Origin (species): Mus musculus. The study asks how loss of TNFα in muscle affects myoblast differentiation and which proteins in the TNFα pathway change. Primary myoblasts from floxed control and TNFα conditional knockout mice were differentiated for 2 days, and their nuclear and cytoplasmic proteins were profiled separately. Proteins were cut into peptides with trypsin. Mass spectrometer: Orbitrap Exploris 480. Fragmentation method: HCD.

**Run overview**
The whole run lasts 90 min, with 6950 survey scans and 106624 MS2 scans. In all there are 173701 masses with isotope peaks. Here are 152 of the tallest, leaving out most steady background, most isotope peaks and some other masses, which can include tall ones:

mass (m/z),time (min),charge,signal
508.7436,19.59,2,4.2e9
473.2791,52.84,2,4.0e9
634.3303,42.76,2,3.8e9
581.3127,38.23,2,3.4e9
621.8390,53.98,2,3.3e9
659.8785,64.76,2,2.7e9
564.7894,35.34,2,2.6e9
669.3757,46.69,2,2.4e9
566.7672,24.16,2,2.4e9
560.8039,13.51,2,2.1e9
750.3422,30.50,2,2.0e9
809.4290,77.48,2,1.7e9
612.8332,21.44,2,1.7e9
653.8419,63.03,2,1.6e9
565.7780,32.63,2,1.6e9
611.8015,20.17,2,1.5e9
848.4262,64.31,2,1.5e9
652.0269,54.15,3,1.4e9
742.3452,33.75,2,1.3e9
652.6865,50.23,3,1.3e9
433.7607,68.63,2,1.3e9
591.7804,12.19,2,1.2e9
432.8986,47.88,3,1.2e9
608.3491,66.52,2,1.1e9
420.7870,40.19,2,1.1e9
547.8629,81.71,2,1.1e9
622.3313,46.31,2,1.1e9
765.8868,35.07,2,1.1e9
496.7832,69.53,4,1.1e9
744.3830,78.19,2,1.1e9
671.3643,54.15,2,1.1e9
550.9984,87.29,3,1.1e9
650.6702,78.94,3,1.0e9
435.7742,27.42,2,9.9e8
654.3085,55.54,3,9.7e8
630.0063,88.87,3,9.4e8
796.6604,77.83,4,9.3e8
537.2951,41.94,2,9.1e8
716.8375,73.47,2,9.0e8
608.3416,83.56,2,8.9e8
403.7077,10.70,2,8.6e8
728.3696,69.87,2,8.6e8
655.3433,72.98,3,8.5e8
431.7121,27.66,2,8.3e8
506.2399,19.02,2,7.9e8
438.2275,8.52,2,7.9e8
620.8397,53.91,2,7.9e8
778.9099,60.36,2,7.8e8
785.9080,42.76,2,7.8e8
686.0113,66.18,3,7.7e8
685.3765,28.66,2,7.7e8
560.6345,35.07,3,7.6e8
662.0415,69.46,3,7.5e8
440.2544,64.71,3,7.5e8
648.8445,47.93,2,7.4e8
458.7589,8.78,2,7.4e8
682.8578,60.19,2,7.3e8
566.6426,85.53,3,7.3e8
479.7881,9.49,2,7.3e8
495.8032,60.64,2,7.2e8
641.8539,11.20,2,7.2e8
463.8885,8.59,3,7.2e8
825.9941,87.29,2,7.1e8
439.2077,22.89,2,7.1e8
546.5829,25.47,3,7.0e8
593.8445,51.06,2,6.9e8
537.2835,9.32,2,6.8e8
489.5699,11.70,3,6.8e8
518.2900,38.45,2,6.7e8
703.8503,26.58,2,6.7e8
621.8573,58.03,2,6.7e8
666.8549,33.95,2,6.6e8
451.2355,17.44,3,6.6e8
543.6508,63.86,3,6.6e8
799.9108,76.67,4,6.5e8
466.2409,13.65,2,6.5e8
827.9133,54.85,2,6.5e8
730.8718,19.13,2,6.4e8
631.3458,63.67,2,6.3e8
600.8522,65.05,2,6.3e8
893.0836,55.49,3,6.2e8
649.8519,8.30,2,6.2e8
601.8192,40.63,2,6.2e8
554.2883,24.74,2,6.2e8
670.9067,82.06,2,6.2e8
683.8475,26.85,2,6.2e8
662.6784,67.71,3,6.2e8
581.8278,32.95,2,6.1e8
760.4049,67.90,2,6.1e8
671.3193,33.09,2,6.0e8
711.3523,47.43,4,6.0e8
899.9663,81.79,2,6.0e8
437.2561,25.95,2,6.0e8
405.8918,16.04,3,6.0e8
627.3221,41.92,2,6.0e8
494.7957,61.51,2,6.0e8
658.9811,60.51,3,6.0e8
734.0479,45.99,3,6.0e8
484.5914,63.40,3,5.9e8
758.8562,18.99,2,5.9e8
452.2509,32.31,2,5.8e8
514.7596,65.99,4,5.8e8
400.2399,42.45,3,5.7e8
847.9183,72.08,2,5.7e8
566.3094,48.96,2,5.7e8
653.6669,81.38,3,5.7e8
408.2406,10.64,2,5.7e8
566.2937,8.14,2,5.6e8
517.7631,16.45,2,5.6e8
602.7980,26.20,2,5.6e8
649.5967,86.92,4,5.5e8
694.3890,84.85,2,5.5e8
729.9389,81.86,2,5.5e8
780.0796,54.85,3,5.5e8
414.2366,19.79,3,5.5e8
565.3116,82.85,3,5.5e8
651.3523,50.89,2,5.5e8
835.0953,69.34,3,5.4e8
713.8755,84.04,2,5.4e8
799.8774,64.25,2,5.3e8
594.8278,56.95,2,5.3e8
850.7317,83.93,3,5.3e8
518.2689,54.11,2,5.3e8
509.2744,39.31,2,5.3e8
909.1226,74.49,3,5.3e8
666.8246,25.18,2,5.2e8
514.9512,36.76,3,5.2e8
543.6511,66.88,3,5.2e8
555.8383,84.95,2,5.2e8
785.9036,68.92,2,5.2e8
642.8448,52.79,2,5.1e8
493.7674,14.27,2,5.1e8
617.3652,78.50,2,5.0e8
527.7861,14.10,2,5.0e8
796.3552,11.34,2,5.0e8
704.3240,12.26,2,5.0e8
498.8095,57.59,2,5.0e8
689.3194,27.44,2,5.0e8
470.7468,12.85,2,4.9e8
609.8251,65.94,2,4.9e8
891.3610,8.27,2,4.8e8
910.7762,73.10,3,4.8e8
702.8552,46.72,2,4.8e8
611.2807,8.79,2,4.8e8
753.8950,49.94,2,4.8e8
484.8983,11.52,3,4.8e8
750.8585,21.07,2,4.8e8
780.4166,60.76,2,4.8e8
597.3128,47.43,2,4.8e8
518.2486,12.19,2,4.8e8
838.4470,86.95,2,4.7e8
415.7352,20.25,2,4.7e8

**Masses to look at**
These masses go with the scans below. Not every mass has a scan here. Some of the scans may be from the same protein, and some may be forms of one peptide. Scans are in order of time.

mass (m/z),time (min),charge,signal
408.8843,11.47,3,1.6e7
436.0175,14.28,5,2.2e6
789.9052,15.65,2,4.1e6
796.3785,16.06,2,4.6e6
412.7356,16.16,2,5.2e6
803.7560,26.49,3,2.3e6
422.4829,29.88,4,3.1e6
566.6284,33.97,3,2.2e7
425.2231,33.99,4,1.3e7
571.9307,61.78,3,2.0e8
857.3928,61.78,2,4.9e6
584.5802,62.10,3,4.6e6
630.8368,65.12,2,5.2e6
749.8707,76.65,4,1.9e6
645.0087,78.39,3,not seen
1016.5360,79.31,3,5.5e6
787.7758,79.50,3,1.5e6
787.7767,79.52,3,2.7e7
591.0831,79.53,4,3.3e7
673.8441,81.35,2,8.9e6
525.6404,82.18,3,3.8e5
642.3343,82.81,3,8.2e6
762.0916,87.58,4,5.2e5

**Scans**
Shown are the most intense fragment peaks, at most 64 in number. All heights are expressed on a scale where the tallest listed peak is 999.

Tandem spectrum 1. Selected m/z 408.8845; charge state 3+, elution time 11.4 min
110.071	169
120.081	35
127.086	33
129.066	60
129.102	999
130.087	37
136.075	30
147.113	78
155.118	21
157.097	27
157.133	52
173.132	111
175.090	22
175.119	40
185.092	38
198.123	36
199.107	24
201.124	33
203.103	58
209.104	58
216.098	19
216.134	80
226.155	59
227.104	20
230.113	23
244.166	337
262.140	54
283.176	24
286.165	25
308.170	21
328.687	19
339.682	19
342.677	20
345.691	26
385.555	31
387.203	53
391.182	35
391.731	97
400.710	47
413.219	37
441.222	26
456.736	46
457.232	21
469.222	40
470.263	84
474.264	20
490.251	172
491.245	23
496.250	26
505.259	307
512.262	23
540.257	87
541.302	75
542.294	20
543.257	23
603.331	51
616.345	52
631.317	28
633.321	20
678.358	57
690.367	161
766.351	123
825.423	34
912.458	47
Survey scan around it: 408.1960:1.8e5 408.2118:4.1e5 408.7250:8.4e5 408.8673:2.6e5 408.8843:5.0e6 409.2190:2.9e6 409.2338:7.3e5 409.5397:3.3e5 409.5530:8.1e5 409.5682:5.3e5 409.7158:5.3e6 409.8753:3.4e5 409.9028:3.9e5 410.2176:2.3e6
Assigned peaks: imm H (110.071) | imm F (120.081) | y1-H2O (129.102) | y1-NH3 (130.087) | y1 (147.113) | b3++ (157.097) | b2-H2O (198.123) | b2-NH3 (199.107) | b2 (216.134) | y2-H2O (226.155) | y2 (244.166) | y6++ (339.682) | b6++ (342.677) | y7++ (413.219) | y8++ (456.736) | PSFH internal (469.222) | y4 (470.263) | b9++ (491.245) | y9-H2O++ (496.250) | y9++ (505.259) | PSFHA internal (540.257) | y5 (541.302) | y6 (678.358) | y7 (825.423) | y8 (912.458)
Interpretation: SKPSFHAPEPK, high, 99%

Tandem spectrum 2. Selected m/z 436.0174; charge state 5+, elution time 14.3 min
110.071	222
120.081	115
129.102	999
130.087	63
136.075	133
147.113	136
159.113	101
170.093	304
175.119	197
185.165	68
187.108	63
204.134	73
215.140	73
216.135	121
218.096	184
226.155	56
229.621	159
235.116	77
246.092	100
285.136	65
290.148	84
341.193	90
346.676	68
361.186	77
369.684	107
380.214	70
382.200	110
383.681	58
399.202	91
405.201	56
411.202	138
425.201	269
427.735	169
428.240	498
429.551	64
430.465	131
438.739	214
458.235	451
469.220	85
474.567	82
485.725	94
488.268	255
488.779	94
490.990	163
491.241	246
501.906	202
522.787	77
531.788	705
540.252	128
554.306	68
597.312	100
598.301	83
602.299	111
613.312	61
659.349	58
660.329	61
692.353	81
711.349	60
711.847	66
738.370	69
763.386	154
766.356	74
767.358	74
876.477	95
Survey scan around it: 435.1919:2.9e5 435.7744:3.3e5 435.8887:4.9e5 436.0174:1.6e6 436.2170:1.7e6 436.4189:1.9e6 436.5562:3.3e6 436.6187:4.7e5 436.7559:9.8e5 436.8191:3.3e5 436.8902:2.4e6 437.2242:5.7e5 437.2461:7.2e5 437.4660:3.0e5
Assigned peaks: imm H (110.071) | imm F (120.081) | imm Y (136.075) | y1 (175.119) | b2 (216.135) | y4++ (229.621) | y2 (290.148) | y3 (361.186) | b7-NH3++ (369.684) | y10+++ (399.202) | y4 (458.235) | PSFH internal (469.220) | y12+++ (474.567) | y8++ (485.725) | b9++ (491.241) | y10++ (598.301) | y12++ (711.349) | y12++ isotope (711.847) | b7-NH3 (738.370)
Interpretation: SKPSFHAPEPKPHYDPADR, fairly high, 90%

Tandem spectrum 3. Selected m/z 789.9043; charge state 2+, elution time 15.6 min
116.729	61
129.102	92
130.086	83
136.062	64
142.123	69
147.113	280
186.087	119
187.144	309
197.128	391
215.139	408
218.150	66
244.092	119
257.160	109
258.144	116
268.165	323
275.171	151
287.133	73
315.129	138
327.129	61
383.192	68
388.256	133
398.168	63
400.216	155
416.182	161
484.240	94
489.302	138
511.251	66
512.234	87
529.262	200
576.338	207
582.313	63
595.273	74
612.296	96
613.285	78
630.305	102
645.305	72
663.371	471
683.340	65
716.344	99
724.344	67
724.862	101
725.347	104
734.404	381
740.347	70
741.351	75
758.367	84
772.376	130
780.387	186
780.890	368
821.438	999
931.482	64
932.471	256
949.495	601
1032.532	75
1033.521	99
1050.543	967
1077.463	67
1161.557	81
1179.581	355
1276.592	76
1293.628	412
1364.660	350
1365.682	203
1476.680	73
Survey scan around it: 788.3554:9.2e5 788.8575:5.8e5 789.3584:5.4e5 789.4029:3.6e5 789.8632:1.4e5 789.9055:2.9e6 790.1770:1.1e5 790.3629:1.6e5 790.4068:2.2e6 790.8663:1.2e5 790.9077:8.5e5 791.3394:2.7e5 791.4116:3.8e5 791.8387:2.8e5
Assigned peaks: y1-H2O (129.102) | y1-NH3 (130.086) | y1 (147.113) | AN internal (186.087) | a2 (187.144) | b2-H2O (197.128) | b2 (215.139) | NE internal (244.092) | y2-H2O (257.160) | y2-NH3 (258.144) | b3-H2O (268.165) | y2 (275.171) | TAN internal (287.133) | ANE internal (315.129) | b4-NH3 (383.192) | y3 (388.256) | b4 (400.216) | y4 (489.302) | b5-H2O (511.251) | b5-NH3 (512.234) | b5 (529.262) | y5 (576.338) | b6-H2O (612.296) | b6-NH3 (613.285) | b6 (630.305) | y6 (663.371) | y7 (734.404) | b7 (758.367) | precursor-H2O++ (780.890) | y8 (821.438) | y9-H2O (931.482) | y9-NH3 (932.471) | y9 (949.495) | y10-H2O (1032.532) | y10-NH3 (1033.521) | y10 (1050.543) | y11 (1179.581) | y12-NH3 (1276.592) | y12 (1293.628) | y13 (1364.660)
Interpretation: LTANETQSASSTLQK, high, 99%

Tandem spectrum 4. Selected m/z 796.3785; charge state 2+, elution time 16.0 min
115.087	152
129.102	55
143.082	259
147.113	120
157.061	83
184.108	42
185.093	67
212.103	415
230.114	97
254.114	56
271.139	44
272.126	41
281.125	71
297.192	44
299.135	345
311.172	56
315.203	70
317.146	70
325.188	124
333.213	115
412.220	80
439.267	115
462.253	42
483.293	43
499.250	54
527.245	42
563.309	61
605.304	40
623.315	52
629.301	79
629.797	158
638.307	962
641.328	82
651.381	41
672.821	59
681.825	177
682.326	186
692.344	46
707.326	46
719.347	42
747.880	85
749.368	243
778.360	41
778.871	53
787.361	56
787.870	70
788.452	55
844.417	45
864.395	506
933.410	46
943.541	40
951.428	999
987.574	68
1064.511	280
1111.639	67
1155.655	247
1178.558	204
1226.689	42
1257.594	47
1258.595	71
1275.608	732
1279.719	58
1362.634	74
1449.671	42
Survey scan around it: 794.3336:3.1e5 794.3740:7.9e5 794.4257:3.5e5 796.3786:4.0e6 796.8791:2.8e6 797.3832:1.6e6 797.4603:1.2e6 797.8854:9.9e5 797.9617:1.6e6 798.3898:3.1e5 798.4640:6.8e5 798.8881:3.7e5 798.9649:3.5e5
Assigned peaks: a2 (115.087) | y1-H2O (129.102) | b2 (143.082) | y1 (147.113) | SP internal (185.093) | b3-H2O (212.103) | b3 (230.114) | SSP-H2O internal (254.114) | SSP internal (272.126) | b4-H2O (299.135) | y3-H2O (315.203) | b4 (317.146) | PNL internal (325.188) | y3 (333.213) | SPNL internal (412.220) | y4 (462.253) | PNLSN[Deamidated] internal (527.245) | y5 (563.309) | b7-H2O (623.315) | y12-H2O++ (629.301) | y12-NH3++ (629.797) | y12++ (638.307) | b7 (641.328) | y13-H2O++ (672.821) | y13++ (681.825) | y13++ isotope (682.326) | y6 (692.344) | y7 (749.368) | precursor-NH3++ (787.870) | y8 (864.395) | y9-H2O (933.410) | y9 (951.428) | y10 (1064.511) | y11 (1178.558) | y12-H2O (1257.594) | y12-H2O isotope (1258.595) | y12 (1275.608) | y13 (1362.634) | y14 (1449.671)
Interpretation: AASSPNLSN[Deamidated]GETESVK, high, 99%

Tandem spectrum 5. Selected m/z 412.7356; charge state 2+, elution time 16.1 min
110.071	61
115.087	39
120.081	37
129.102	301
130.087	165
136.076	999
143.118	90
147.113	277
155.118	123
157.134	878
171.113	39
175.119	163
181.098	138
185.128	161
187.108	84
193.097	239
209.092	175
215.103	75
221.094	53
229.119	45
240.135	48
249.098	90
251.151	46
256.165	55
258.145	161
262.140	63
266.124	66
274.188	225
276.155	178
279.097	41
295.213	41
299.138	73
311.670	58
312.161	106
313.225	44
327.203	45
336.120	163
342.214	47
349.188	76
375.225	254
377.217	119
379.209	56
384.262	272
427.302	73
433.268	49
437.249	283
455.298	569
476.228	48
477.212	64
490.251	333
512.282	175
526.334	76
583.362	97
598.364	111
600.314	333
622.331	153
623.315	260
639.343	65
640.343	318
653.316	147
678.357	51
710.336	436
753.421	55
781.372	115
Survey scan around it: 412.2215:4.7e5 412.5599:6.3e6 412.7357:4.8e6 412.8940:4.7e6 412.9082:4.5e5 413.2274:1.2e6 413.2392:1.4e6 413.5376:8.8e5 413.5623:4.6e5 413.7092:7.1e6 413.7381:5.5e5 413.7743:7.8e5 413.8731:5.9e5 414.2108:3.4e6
Assigned peaks: imm H (110.071) | y1-H2O (129.102) | y1-NH3 (130.087) | y1 (147.113) | a2 (157.134) | b2 (185.128) | y2 (262.140) | y5-H2O++ (311.670) | y5-NH3++ (312.161) | y3 (375.225) | y6++ (377.217) | IQH internal (379.209) | y4 (512.282) | y5-H2O (622.331) | y5-NH3 (623.315) | y5 (640.343) | b6 (678.357) | y6 (753.421)
Interpretation: AIQHLDK, high, 99%

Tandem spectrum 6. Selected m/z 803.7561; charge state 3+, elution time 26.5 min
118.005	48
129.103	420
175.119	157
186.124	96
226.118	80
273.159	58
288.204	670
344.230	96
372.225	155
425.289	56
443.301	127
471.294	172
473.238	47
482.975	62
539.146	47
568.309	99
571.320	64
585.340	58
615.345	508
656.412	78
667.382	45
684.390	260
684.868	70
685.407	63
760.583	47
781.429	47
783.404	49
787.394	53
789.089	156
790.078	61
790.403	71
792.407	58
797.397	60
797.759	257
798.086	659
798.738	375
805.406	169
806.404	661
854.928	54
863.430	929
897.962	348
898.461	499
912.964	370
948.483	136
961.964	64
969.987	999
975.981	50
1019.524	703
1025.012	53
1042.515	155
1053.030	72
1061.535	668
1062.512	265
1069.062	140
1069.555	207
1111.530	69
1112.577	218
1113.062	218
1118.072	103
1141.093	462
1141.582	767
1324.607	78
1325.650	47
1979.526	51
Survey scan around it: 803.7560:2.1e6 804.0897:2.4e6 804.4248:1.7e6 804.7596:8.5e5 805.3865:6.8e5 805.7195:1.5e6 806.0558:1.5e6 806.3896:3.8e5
Assigned peaks: y1 (175.119) | b2 (186.124) | PQ internal (226.118) | b3 (273.159) | y2 (288.204) | a4 (344.230) | b4 (372.225) | a5 (443.301) | b5 (471.294) | y8++ (473.238) | b6-NH3 (568.309) | b6 (585.340) | y5 (615.345) | b7-NH3 (667.382) | b8-NH3 (781.429) | y14-H2O++ (797.397) | precursor-H2O+++ (797.759) | precursor-NH3+++ (798.086) | y14++ (806.404) | y15-NH3++ (854.928) | y15++ (863.430) | b17++ (897.962) | b17++ isotope (898.461) | y16++ (912.964) | b18++ (948.483) | y17++ (969.987) | y18++ (1019.524) | y9 (1042.515) | b20-NH3++ (1053.030) | b20++ (1061.535) | y19++ (1069.062) | y19++ isotope (1069.555) | y20++ (1112.577) | b21++ (1118.072) | y21++ (1141.093)
Interpretation: KGSVVNVNPTNTRPQSDTPEIR, high, 99%

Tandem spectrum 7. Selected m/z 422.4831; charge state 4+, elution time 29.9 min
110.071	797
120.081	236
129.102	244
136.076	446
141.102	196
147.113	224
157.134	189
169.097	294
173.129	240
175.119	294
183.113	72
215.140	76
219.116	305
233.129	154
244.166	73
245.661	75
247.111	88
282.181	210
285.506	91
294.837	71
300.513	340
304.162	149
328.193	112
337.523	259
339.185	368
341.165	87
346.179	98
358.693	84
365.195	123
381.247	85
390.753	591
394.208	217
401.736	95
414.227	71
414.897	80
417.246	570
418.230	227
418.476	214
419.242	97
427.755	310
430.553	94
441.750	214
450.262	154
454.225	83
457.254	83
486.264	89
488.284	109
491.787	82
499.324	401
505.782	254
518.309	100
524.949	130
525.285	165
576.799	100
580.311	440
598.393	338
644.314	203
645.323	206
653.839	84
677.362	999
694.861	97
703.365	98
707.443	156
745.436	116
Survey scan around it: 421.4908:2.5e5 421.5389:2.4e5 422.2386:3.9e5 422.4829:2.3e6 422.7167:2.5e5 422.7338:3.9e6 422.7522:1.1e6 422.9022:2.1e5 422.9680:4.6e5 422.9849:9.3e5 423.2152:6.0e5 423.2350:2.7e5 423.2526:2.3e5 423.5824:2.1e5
Assigned peaks: imm H (110.071) | imm Y (136.076) | a2 (141.102) | b2 (169.097) | y1 (175.119) | b3 (282.181) | b8+++ (294.837) | y2 (304.162) | b9+++ (337.523) | y5++ (339.185) | HIN internal (365.195) | b4 (381.247) | y6-H2O++ (394.208) | y3 (417.246) | precursor-NH3++++ (418.230) | b8++ (441.750) | b9++ (505.782) | b5 (518.309) | y9-NH3++ (576.799) | y4 (580.311) | y10-NH3++ (645.323) | y10++ (653.839) | y5 (677.362) | y11-NH3++ (694.861) | y11++ (703.365) | b7 (745.436)
Interpretation: PAIVHINHQPYLER, high, 99%

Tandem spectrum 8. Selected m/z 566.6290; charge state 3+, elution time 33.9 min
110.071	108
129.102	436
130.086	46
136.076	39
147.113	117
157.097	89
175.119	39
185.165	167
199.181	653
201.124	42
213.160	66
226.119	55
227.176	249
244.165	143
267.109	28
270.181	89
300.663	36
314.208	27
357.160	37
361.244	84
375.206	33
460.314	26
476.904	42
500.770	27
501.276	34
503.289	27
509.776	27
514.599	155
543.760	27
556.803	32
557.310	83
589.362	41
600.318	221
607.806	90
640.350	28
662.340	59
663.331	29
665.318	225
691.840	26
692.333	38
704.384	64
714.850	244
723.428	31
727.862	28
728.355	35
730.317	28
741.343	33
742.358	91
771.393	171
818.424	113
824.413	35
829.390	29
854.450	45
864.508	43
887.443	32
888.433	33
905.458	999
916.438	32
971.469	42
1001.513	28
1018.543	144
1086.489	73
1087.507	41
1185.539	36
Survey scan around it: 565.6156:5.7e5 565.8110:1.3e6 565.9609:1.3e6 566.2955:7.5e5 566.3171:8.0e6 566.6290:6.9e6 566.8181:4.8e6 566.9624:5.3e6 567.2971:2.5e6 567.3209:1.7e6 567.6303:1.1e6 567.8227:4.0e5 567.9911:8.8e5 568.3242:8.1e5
Assigned peaks: imm H (110.071) | a2 (129.102) | y1-NH3 (130.086) | y1 (147.113) | b2 (157.097) | y2 (244.165) | b3 (270.181) | y5++ (300.663) | PQM internal (357.160) | y3 (375.206) | y12+++ (476.904) | y13+++ (514.599) | y9++ (543.760) | y5 (600.318) | y10++ (607.806) | b12++ (662.340) | y11++ (665.318) | y12++ (714.850) | b13++ (727.862) | y13++ (771.393) | y7 (824.413) | y8 (971.469)
Interpretation: GVIVDKDFSHPQMPK, high, 99%

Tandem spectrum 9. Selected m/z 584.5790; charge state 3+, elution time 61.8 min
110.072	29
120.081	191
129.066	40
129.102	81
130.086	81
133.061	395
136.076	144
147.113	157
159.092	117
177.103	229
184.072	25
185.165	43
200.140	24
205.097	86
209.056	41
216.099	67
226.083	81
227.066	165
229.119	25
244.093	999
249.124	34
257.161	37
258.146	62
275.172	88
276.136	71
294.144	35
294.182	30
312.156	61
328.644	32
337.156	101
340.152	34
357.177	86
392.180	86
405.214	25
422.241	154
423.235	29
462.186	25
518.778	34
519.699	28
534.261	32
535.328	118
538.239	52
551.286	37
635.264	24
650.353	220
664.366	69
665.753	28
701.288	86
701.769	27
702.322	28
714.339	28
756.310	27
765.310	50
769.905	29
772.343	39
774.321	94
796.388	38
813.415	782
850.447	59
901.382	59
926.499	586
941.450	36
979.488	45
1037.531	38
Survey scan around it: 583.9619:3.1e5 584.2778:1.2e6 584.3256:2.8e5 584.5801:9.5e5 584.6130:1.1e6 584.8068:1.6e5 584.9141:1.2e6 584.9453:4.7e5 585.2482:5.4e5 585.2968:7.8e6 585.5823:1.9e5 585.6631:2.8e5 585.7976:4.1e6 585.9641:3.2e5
Assigned peaks: imm H (110.072) | imm F (120.081) | y1-H2O (129.102) | y1-NH3 (130.086) | y1 (147.113) | a2 (177.103) | b2 (205.097) | b3 (276.136) | y6 (714.339) | y13-H2O++ (765.310) | y13++ (774.321)
Interpretation: GFAFVTFDDHDTVDK, carrying a calcium ion in place of two protons (+37.947 Da) at an undetermined site, very low, 30%

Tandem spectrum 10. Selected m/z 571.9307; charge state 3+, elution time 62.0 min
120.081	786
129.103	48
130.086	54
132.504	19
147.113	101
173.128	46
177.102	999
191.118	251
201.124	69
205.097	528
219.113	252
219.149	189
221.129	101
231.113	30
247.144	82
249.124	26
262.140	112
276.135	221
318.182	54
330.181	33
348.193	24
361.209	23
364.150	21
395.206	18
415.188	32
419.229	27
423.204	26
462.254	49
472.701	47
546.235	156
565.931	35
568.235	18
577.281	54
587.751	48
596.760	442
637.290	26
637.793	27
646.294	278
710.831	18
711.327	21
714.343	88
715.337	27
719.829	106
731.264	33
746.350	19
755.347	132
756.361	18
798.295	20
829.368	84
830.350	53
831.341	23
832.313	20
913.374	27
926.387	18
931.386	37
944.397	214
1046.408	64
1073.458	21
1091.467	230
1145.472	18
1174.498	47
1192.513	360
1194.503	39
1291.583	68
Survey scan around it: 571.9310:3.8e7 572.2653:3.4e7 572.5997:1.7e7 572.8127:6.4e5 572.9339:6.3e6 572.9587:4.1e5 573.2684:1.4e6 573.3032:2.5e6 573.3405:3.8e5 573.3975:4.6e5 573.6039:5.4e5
Assigned peaks: imm F (120.081) | y1-H2O (129.103) | y1-NH3 (130.086) | y1 (147.113) | VT-CO internal (173.128) | a2 (177.102) | FA-CO internal (191.118) | VT internal (201.124) | b2 (205.097) | FA internal (219.113) | FV-CO internal (219.149) | TF-CO internal (221.129) | TF-H2O internal (231.113) | FV internal (247.144) | TF internal (249.124) | y2 (262.140) | b3 (276.135) | AFV internal (318.182) | FVT-H2O internal (330.181) | FVT internal (348.193) | y3 (361.209) | TFD internal (364.150) | a4 (395.206) | y7++ (415.188) | AFVT internal (419.229) | b4 (423.204) | y4 (462.254) | y8++ (472.701) | y9++ (546.235) | precursor-H2O+++ (565.931) | y5 (577.281) | y10-H2O++ (587.751) | y10++ (596.760) | y11-H2O++ (637.290) | y11-H2O++ isotope (637.793) | y11++ (646.294) | y6 (714.343) | y12++ (719.829) | y13++ (755.347) | y7 (829.368) | y8-H2O (926.387) | y8 (944.397) | y9-H2O (1073.458) | y9 (1091.467) | y10-H2O (1174.498) | y10 (1192.513) | y11 (1291.583)
Interpretation: GFAFVTFDDHDTVDK, high, 99%

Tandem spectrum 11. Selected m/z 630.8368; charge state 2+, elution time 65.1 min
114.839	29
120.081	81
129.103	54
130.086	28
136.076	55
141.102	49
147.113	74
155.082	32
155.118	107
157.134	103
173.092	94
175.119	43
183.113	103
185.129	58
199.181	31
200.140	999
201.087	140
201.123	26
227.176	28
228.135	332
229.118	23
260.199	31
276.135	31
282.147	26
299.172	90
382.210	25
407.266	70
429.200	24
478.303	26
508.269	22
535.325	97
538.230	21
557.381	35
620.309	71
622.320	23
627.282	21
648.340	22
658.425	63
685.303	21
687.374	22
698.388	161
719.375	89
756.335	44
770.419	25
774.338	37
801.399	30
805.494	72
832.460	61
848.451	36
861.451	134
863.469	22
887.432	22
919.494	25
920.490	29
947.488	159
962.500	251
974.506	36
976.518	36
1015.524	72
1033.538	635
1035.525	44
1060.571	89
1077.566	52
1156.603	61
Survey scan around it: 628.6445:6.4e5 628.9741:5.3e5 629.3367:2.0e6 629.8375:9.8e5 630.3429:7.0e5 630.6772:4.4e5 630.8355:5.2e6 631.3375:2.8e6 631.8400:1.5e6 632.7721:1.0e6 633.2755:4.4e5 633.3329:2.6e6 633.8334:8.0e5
Assigned peaks: imm F (120.081) | y1-H2O (129.103) | y1-NH3 (130.086) | imm Y (136.076) | y1 (147.113) | AT-H2O internal (155.082) | IA-CO internal (157.134) | AT internal (173.092) | IA internal (185.129) | a2 (200.140) | b2 (228.135) | y2 (260.199) | GAF internal (276.135) | b3-NH3 (282.147) | b3 (299.172) | b4-H2O (382.210) | y3 (407.266) | y4 (478.303) | y9-H2O++ (508.269) | y5 (535.325) | precursor-NH3++ (622.320) | y6 (698.388) | y7 (861.451) | y8 (962.500) | y9-H2O (1015.524) | y9 (1033.538)
Interpretation: NIATYYGAFIK, high, 99%
Probably co-isolated: AEIDLVC[Carbamidomethyl]ELAK [z=2] - b2 (201.087) | b4 (429.200) | y5 (620.309) | y6 (719.375) | y7 (832.460) | y8 (947.488) | y9 (1060.571)

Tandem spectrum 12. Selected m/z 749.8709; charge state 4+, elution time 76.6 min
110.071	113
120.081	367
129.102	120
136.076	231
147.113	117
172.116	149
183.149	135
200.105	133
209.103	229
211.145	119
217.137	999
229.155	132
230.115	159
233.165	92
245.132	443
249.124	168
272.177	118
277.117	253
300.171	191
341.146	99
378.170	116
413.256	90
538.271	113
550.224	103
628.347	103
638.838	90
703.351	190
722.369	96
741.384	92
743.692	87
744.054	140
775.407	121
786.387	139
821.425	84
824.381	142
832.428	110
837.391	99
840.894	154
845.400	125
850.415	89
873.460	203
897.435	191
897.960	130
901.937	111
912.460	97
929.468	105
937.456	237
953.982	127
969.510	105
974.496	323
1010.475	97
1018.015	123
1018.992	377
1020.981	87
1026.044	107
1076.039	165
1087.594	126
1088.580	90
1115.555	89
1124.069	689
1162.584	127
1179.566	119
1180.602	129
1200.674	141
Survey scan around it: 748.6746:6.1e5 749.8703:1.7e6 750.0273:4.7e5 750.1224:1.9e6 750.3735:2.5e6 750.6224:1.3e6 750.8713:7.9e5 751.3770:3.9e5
Assigned peaks: imm H (110.071) | imm F (120.081) | y1-H2O (129.102) | imm Y (136.076) | y1 (147.113) | PL-CO internal (183.149) | PL internal (211.145) | a2 (217.137) | y2-NH3 (229.155) | TQ internal (230.115) | b2 (245.132) | FE-CO internal (249.124) | FE internal (277.117) | y14++ (845.400) | b21+++ (850.415) | y15++ (901.937) | b16++ (937.456) | y17-NH3++ (1010.475) | y17++ (1018.992) | y19-NH3++ (1115.555) | y19++ (1124.069) | y10-H2O (1162.584) | y20-NH3++ (1179.566) | y10 (1180.602)
Interpretation: MLFETQPLYAIQDHEGFYHEVTTVK, fairly high, 90%
Probably co-isolated: WLLLTGISAQQNR [z=2] - b2 (300.171) | b3 (413.256) | y6 (703.351) | y8 (873.460) | y10 (1087.594) | y11 (1200.674)

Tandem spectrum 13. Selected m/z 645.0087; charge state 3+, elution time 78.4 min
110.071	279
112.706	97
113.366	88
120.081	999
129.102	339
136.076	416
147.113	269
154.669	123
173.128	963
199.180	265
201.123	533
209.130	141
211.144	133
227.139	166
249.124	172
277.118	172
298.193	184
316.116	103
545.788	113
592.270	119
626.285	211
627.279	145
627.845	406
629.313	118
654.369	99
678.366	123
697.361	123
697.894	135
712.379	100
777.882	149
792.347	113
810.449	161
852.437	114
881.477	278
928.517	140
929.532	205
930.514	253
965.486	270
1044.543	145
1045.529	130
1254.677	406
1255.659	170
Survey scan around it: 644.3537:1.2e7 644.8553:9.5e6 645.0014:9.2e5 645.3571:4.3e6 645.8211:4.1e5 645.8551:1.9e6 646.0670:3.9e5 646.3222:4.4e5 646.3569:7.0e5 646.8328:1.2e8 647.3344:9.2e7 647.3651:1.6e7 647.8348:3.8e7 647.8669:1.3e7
Assigned peaks: imm H (110.071) | imm F (120.081) | y1-H2O (129.102) | imm Y (136.076) | y1 (147.113) | a2 (173.128) | b2 (201.123) | PL internal (211.144) | FE-CO internal (249.124) | FE internal (277.118) | y11++ (627.845) | y12++ (678.366) | y6 (697.361) | y7 (810.449) | y8 (881.477) | y9 (1044.543) | y11 (1254.677)
Interpretation: SLFETTPLYAIQDHLGK, high, 99%

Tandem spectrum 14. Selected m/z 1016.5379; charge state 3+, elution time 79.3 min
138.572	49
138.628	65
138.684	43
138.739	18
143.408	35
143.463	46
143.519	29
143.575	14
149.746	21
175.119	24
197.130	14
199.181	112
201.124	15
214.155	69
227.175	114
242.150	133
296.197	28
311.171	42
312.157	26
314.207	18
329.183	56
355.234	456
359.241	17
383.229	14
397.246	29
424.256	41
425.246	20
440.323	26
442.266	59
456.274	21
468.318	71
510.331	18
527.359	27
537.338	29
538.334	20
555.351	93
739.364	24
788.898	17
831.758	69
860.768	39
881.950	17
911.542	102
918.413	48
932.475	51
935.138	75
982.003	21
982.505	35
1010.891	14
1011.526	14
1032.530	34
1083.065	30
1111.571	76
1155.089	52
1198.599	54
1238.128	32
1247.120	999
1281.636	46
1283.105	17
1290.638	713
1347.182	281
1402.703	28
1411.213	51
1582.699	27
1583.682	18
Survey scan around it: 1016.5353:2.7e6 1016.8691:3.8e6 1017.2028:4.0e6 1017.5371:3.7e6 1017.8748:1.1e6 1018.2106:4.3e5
Assigned peaks: y1 (175.119) | a2 (199.181) | IS internal (201.124) | LQ-CO internal (214.155) | b2 (227.175) | LQ internal (242.150) | QIS-H2O internal (311.171) | QIS internal (329.183) | b3 (355.234) | y3 (359.241) | a4 (440.323) | LQIS internal (442.266) | y8++ (456.274) | b4 (468.318) | a5 (527.359) | b5-H2O (537.338) | b5 (555.351) | y13++ (739.364) | y14++ (788.898) | y16++ (881.950) | y8 (911.542) | y17++ (932.475) | y18++ (982.003) | y18++ isotope (982.505) | y19++ (1032.530) | y20++ (1083.065) | y21++ (1111.571) | y22++ (1155.089) | y23++ (1198.599) | y24-H2O++ (1238.128) | y24++ (1247.120) | y25-H2O++ (1281.636) | y25++ (1290.638) | y26++ (1347.182) | y27++ (1411.213)
Interpretation: LLQISPSSGTTVTSVVGFSC[Carbamidomethyl]DGLRPEAIR, high, 99%

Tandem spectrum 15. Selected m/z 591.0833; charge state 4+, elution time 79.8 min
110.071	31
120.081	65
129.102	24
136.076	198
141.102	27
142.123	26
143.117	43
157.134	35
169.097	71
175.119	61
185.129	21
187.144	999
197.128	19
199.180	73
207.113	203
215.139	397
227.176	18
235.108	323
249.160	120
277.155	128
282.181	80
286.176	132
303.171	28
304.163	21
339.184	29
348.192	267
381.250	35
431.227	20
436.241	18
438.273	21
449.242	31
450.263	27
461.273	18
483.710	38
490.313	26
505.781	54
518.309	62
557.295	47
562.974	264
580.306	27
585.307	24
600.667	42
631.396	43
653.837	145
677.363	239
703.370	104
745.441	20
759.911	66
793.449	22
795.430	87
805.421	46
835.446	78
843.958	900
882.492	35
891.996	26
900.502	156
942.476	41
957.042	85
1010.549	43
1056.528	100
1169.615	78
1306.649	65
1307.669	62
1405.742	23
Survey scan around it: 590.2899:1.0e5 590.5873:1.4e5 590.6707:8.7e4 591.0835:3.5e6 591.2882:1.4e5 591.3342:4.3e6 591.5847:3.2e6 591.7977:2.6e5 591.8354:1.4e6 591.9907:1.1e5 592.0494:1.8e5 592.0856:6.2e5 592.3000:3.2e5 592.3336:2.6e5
Against scan 7, the neutral mass is about 674.40 Da heavier. Recurring here: that scan's y1, y2, y4, y5, y5++, y10++ and y11++.
Assigned peaks: imm H (110.071) | imm Y (136.076) | PA-CO internal (141.102) | LA-CO internal (157.134) | PA internal (169.097) | y1 (175.119) | LA internal (185.129) | a2 (187.144) | b2-H2O (197.128) | LL-CO internal (199.180) | AY-CO internal (207.113) | b2 (215.139) | LL internal (227.176) | AY internal (235.108) | YL-CO internal (249.160) | YL internal (277.155) | LPA internal (282.181) | b3 (286.176) | y2 (304.163) | y5++ (339.184) | LAY internal (348.192) | PAIV internal (381.250) | b4-H2O (431.227) | b4 (449.242) | LAYL internal (461.273) | PAIVH internal (518.309) | y14+++ (562.974) | y4 (580.306) | y9++ (585.307) | y15+++ (600.667) | PAIVHI internal (631.396) | y10++ (653.837) | y5 (677.363) | y11++ (703.370) | y12++ (759.911) | y13++ (795.430) | y6 (805.421) | y14-NH3++ (835.446) | y14++ (843.958) | y15++ (900.502) | y7 (942.476) | y16++ (957.042) | y8 (1056.528) | y9 (1169.615) | y11 (1405.742)
Interpretation: TLAYLLPAIVHINHQPYLER, high, 99%

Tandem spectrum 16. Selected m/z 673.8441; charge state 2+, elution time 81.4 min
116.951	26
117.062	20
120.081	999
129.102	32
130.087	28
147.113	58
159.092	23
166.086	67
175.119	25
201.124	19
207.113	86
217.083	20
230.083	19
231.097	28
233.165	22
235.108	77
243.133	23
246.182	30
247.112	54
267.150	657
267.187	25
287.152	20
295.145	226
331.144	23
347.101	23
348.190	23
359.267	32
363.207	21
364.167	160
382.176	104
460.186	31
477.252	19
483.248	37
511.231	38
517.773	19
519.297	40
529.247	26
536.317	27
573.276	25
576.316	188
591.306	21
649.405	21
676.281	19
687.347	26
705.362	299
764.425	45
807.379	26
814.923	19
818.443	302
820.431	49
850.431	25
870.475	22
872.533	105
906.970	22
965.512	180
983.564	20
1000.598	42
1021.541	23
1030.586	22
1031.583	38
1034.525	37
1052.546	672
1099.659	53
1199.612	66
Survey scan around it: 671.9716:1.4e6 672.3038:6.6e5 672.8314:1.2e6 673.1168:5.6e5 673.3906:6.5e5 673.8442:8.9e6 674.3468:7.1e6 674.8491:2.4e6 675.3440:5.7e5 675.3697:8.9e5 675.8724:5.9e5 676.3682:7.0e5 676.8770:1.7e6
Assigned peaks: imm F (120.081) | y1-H2O (129.102) | y1-NH3 (130.087) | y1 (147.113) | FS-CO internal (207.113) | FS internal (235.108) | IE internal (243.133) | y2 (246.182) | a2 (267.150) | b2 (295.145) | GC[Carbamidomethyl]L internal (331.144) | EGC[Carbamidomethyl] internal (347.101) | SFI internal (348.190) | y3 (359.267) | b3-H2O (364.167) | b3 (382.176) | IEGC[Carbamidomethyl] internal (460.186) | b4-H2O (511.231) | y9-H2O++ (517.773) | y4 (519.297) | b4 (529.247) | y5 (576.316) | y10-H2O++ (591.306) | y6-H2O (687.347) | y6 (705.362) | y7 (818.443) | y8 (965.512) | y9-H2O (1034.525) | y9 (1052.546) | y10 (1199.612)
Interpretation: FFSFIEGC[Carbamidomethyl]LVK, high, 99%

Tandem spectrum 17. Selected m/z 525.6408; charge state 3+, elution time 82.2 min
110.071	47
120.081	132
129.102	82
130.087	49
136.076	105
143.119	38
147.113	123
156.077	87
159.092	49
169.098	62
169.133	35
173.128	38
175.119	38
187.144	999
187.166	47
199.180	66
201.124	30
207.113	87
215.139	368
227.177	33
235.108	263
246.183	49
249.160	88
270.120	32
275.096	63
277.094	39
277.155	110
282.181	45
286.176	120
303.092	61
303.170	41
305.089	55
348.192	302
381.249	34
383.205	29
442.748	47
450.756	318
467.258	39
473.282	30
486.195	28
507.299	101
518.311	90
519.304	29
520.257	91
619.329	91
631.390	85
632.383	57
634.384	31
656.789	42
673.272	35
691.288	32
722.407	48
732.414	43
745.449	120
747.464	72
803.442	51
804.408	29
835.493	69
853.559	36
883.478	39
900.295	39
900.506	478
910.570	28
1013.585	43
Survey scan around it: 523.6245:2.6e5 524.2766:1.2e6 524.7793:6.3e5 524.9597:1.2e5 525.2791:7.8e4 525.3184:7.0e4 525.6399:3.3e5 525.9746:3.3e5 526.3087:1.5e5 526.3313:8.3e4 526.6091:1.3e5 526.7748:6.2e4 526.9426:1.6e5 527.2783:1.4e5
Relative to scan 15, this peptide measures about 786.40 Da lighter. Shared peaks include that scan's b2 and b3. Moved by the same mass, divided by the ion's charge: that scan's y7 to 156.077 (y1 here), y8 to 270.120 (y2 here), y9 to 383.205 (y3 here), y11 to 619.329 (y5 here), y14++ to 450.756 (y8++ here).
Assigned peaks: imm H (110.071) | imm Y (136.076) | y1 (156.077) | PA internal (169.098) | a2 (187.144) | LL-CO internal (199.180) | AY-CO internal (207.113) | b2 (215.139) | LL internal (227.177) | AY internal (235.108) | YL-CO internal (249.160) | y2 (270.120) | YL internal (277.155) | LPA internal (282.181) | b3 (286.176) | LAY internal (348.192) | PAIV internal (381.249) | y3 (383.205) | y8++ (450.756) | y9++ (507.299) | PAIVH internal (518.311) | y4 (520.257) | y5 (619.329) | PAIVHI internal (631.390) | y6 (732.414) | y8-NH3 (883.478) | y8 (900.506) | y9 (1013.585)
Interpretation: TLAYLLPAIVHINH, high, 99%

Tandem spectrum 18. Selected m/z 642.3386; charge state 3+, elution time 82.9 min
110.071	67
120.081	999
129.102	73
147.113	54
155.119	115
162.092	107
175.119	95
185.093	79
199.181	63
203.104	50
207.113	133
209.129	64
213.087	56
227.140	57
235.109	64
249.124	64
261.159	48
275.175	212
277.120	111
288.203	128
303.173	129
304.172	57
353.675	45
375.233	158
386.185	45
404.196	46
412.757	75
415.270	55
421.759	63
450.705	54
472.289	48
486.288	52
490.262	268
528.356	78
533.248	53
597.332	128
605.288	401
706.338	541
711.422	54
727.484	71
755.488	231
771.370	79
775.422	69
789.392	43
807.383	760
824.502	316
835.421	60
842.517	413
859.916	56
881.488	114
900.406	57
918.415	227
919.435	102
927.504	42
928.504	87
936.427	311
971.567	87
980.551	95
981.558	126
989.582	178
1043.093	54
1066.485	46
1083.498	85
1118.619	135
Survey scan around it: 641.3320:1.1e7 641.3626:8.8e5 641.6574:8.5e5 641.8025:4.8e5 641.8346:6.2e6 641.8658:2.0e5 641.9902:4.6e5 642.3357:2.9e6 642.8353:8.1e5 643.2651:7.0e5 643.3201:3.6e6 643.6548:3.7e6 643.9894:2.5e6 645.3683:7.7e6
Assigned peaks: imm F (120.081) | b1 (155.119) | y1 (175.119) | TT-H2O internal (185.093) | TT internal (203.104) | SF-CO internal (207.113) | SF internal (235.109) | FE-CO internal (249.124) | LF internal (261.159) | FE internal (277.120) | y2 (288.203) | y6++ (353.675) | y3 (375.233) | y7++ (404.196) | b8-H2O++ (412.757) | b3 (415.270) | b8++ (421.759) | b9-H2O++ (486.288) | y4 (490.262) | b4 (528.356) | y9-H2O++ (533.248) | y5 (605.288) | y6 (706.338) | a7 (727.484) | b7 (755.488) | y7 (807.383) | b8-H2O (824.502) | b8 (842.517) | y8-H2O (918.415) | y8 (936.427) | b9-H2O (971.567) | b9 (989.582) | y9-NH3 (1066.485) | y9 (1083.498) | b10 (1118.619)
Interpretation: [Delta:H(2)C(2)]-KLFIGGLSFETTDDSLR, medium, 65%

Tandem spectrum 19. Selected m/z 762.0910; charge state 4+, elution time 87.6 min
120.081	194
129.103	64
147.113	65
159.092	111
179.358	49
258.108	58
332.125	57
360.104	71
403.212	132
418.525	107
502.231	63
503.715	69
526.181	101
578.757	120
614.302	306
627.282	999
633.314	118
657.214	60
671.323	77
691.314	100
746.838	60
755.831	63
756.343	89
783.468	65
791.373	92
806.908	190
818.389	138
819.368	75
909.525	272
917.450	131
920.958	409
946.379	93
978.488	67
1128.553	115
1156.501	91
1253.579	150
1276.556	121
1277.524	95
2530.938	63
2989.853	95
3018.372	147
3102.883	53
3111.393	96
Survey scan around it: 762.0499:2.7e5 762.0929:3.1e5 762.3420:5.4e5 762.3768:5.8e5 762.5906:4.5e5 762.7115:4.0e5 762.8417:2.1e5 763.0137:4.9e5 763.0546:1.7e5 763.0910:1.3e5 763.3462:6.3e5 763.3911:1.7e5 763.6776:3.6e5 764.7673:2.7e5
Assigned peaks: imm W (159.092) | AEG internal (258.108) | EMA internal (332.125) | y3 (403.212) | y10+++ (418.525) | b4 (502.231) | y9++ (578.757) | y10++ (627.282) | y5 (671.323) | y12++ (691.314) | y13-H2O++ (746.838) | y13++ (755.831) | y7 (946.379) | y9 (1156.501) | y10 (1253.579)
Interpretation: SDLWSC[Carbamidomethyl]GITAIEMAEGAPPLC[Carbamidomethyl]DMHPMR, fairly high, 90%
Probably co-isolated: LHDTFGFVDEDVFFQLGAVK [z=3] - y1 (147.113) | b7 (818.389) | y8 (909.525) | b8 (917.450) | b11 (1276.556)

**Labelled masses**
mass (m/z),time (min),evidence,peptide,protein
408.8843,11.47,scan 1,SKPSFHAPEPK,Map4k4
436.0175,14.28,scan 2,SKPSFHAPEPKPHYDPADR,Map4k4
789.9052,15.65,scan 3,LTANETQSASSTLQK,a variant or close relative of Map4k4
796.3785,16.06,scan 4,AASSPNLSN[Deamidated]GETESVK,Map4k4
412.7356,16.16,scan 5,AIQHLDK,Cct5
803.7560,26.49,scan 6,KGSVVNVNPTNTRPQSDTPEIR,Map4k4
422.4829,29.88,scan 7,PAIVHINHQPYLER,Ddx17
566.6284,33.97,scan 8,GVIVDKDFSHPQMPK,Cct5
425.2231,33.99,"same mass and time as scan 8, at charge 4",GVIVDKDFSHPQMPK,Cct5
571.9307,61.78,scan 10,GFAFVTFDDHDTVDK,Hnrnpa3
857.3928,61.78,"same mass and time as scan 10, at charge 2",GFAFVTFDDHDTVDK,Hnrnpa3
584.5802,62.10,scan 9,GFAFVTFDDHDTVDK with a calcium ion in place of two protons (+37.947 Da) (unlocalised) (only a guess),"Hnrnpa3, if the peptide is right"
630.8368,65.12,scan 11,NIATYYGAFIK,Map4k4 (or a close relative)
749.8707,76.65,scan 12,MLFETQPLYAIQDHEGFYHEVTTVK,Xirp2
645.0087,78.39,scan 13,SLFETTPLYAIQDHLGK,Xirp2
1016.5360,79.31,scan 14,LLQISPSSGTTVTSVVGFSC[Carbamidomethyl]DGLRPEAIR,Map4k4
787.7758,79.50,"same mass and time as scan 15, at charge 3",TLAYLLPAIVHINHQPYLER,Ddx17
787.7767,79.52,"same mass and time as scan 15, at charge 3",TLAYLLPAIVHINHQPYLER,Ddx17
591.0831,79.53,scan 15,TLAYLLPAIVHINHQPYLER,Ddx17
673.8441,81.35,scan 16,FFSFIEGC[Carbamidomethyl]LVK,Map4k4
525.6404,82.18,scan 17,TLAYLLPAIVHINH,Ddx17
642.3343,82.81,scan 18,[Delta:H(2)C(2)]-KLFIGGLSFETTDDSLR (uncertain),"Hnrnpa3, if the peptide is right"
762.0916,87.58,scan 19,SDLWSC[Carbamidomethyl]GITAIEMAEGAPPLC[Carbamidomethyl]DMHPMR,a variant or close relative of Map4k4

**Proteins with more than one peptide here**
- Scans 1, 2, 3, 4, 6, 11, 14, 16 and 19: 9 peptides of Mitogen-activated protein kinase kinase kinase kinase 4 (Map4k4, P97820) or of its close relatives.
- Scans 5 and 8: 2 peptides of T-complex protein 1 subunit epsilon (Cct5, P80316). These scans cover residues 144-150 and 227-241 of its 541 residues.
- Scans 7, 15 and 17: 3 peptides of Probable ATP-dependent RNA helicase DDX17 (Ddx17, Q501J6). These scans cover residues 143-162 of its 650 residues.
- Scans 12 and 13: 2 peptides of Xin actin-binding repeat-containing protein 2 (Xirp2, Q4U4S6). These scans cover residues 753-769 and 1086-1110 of its 3784 residues.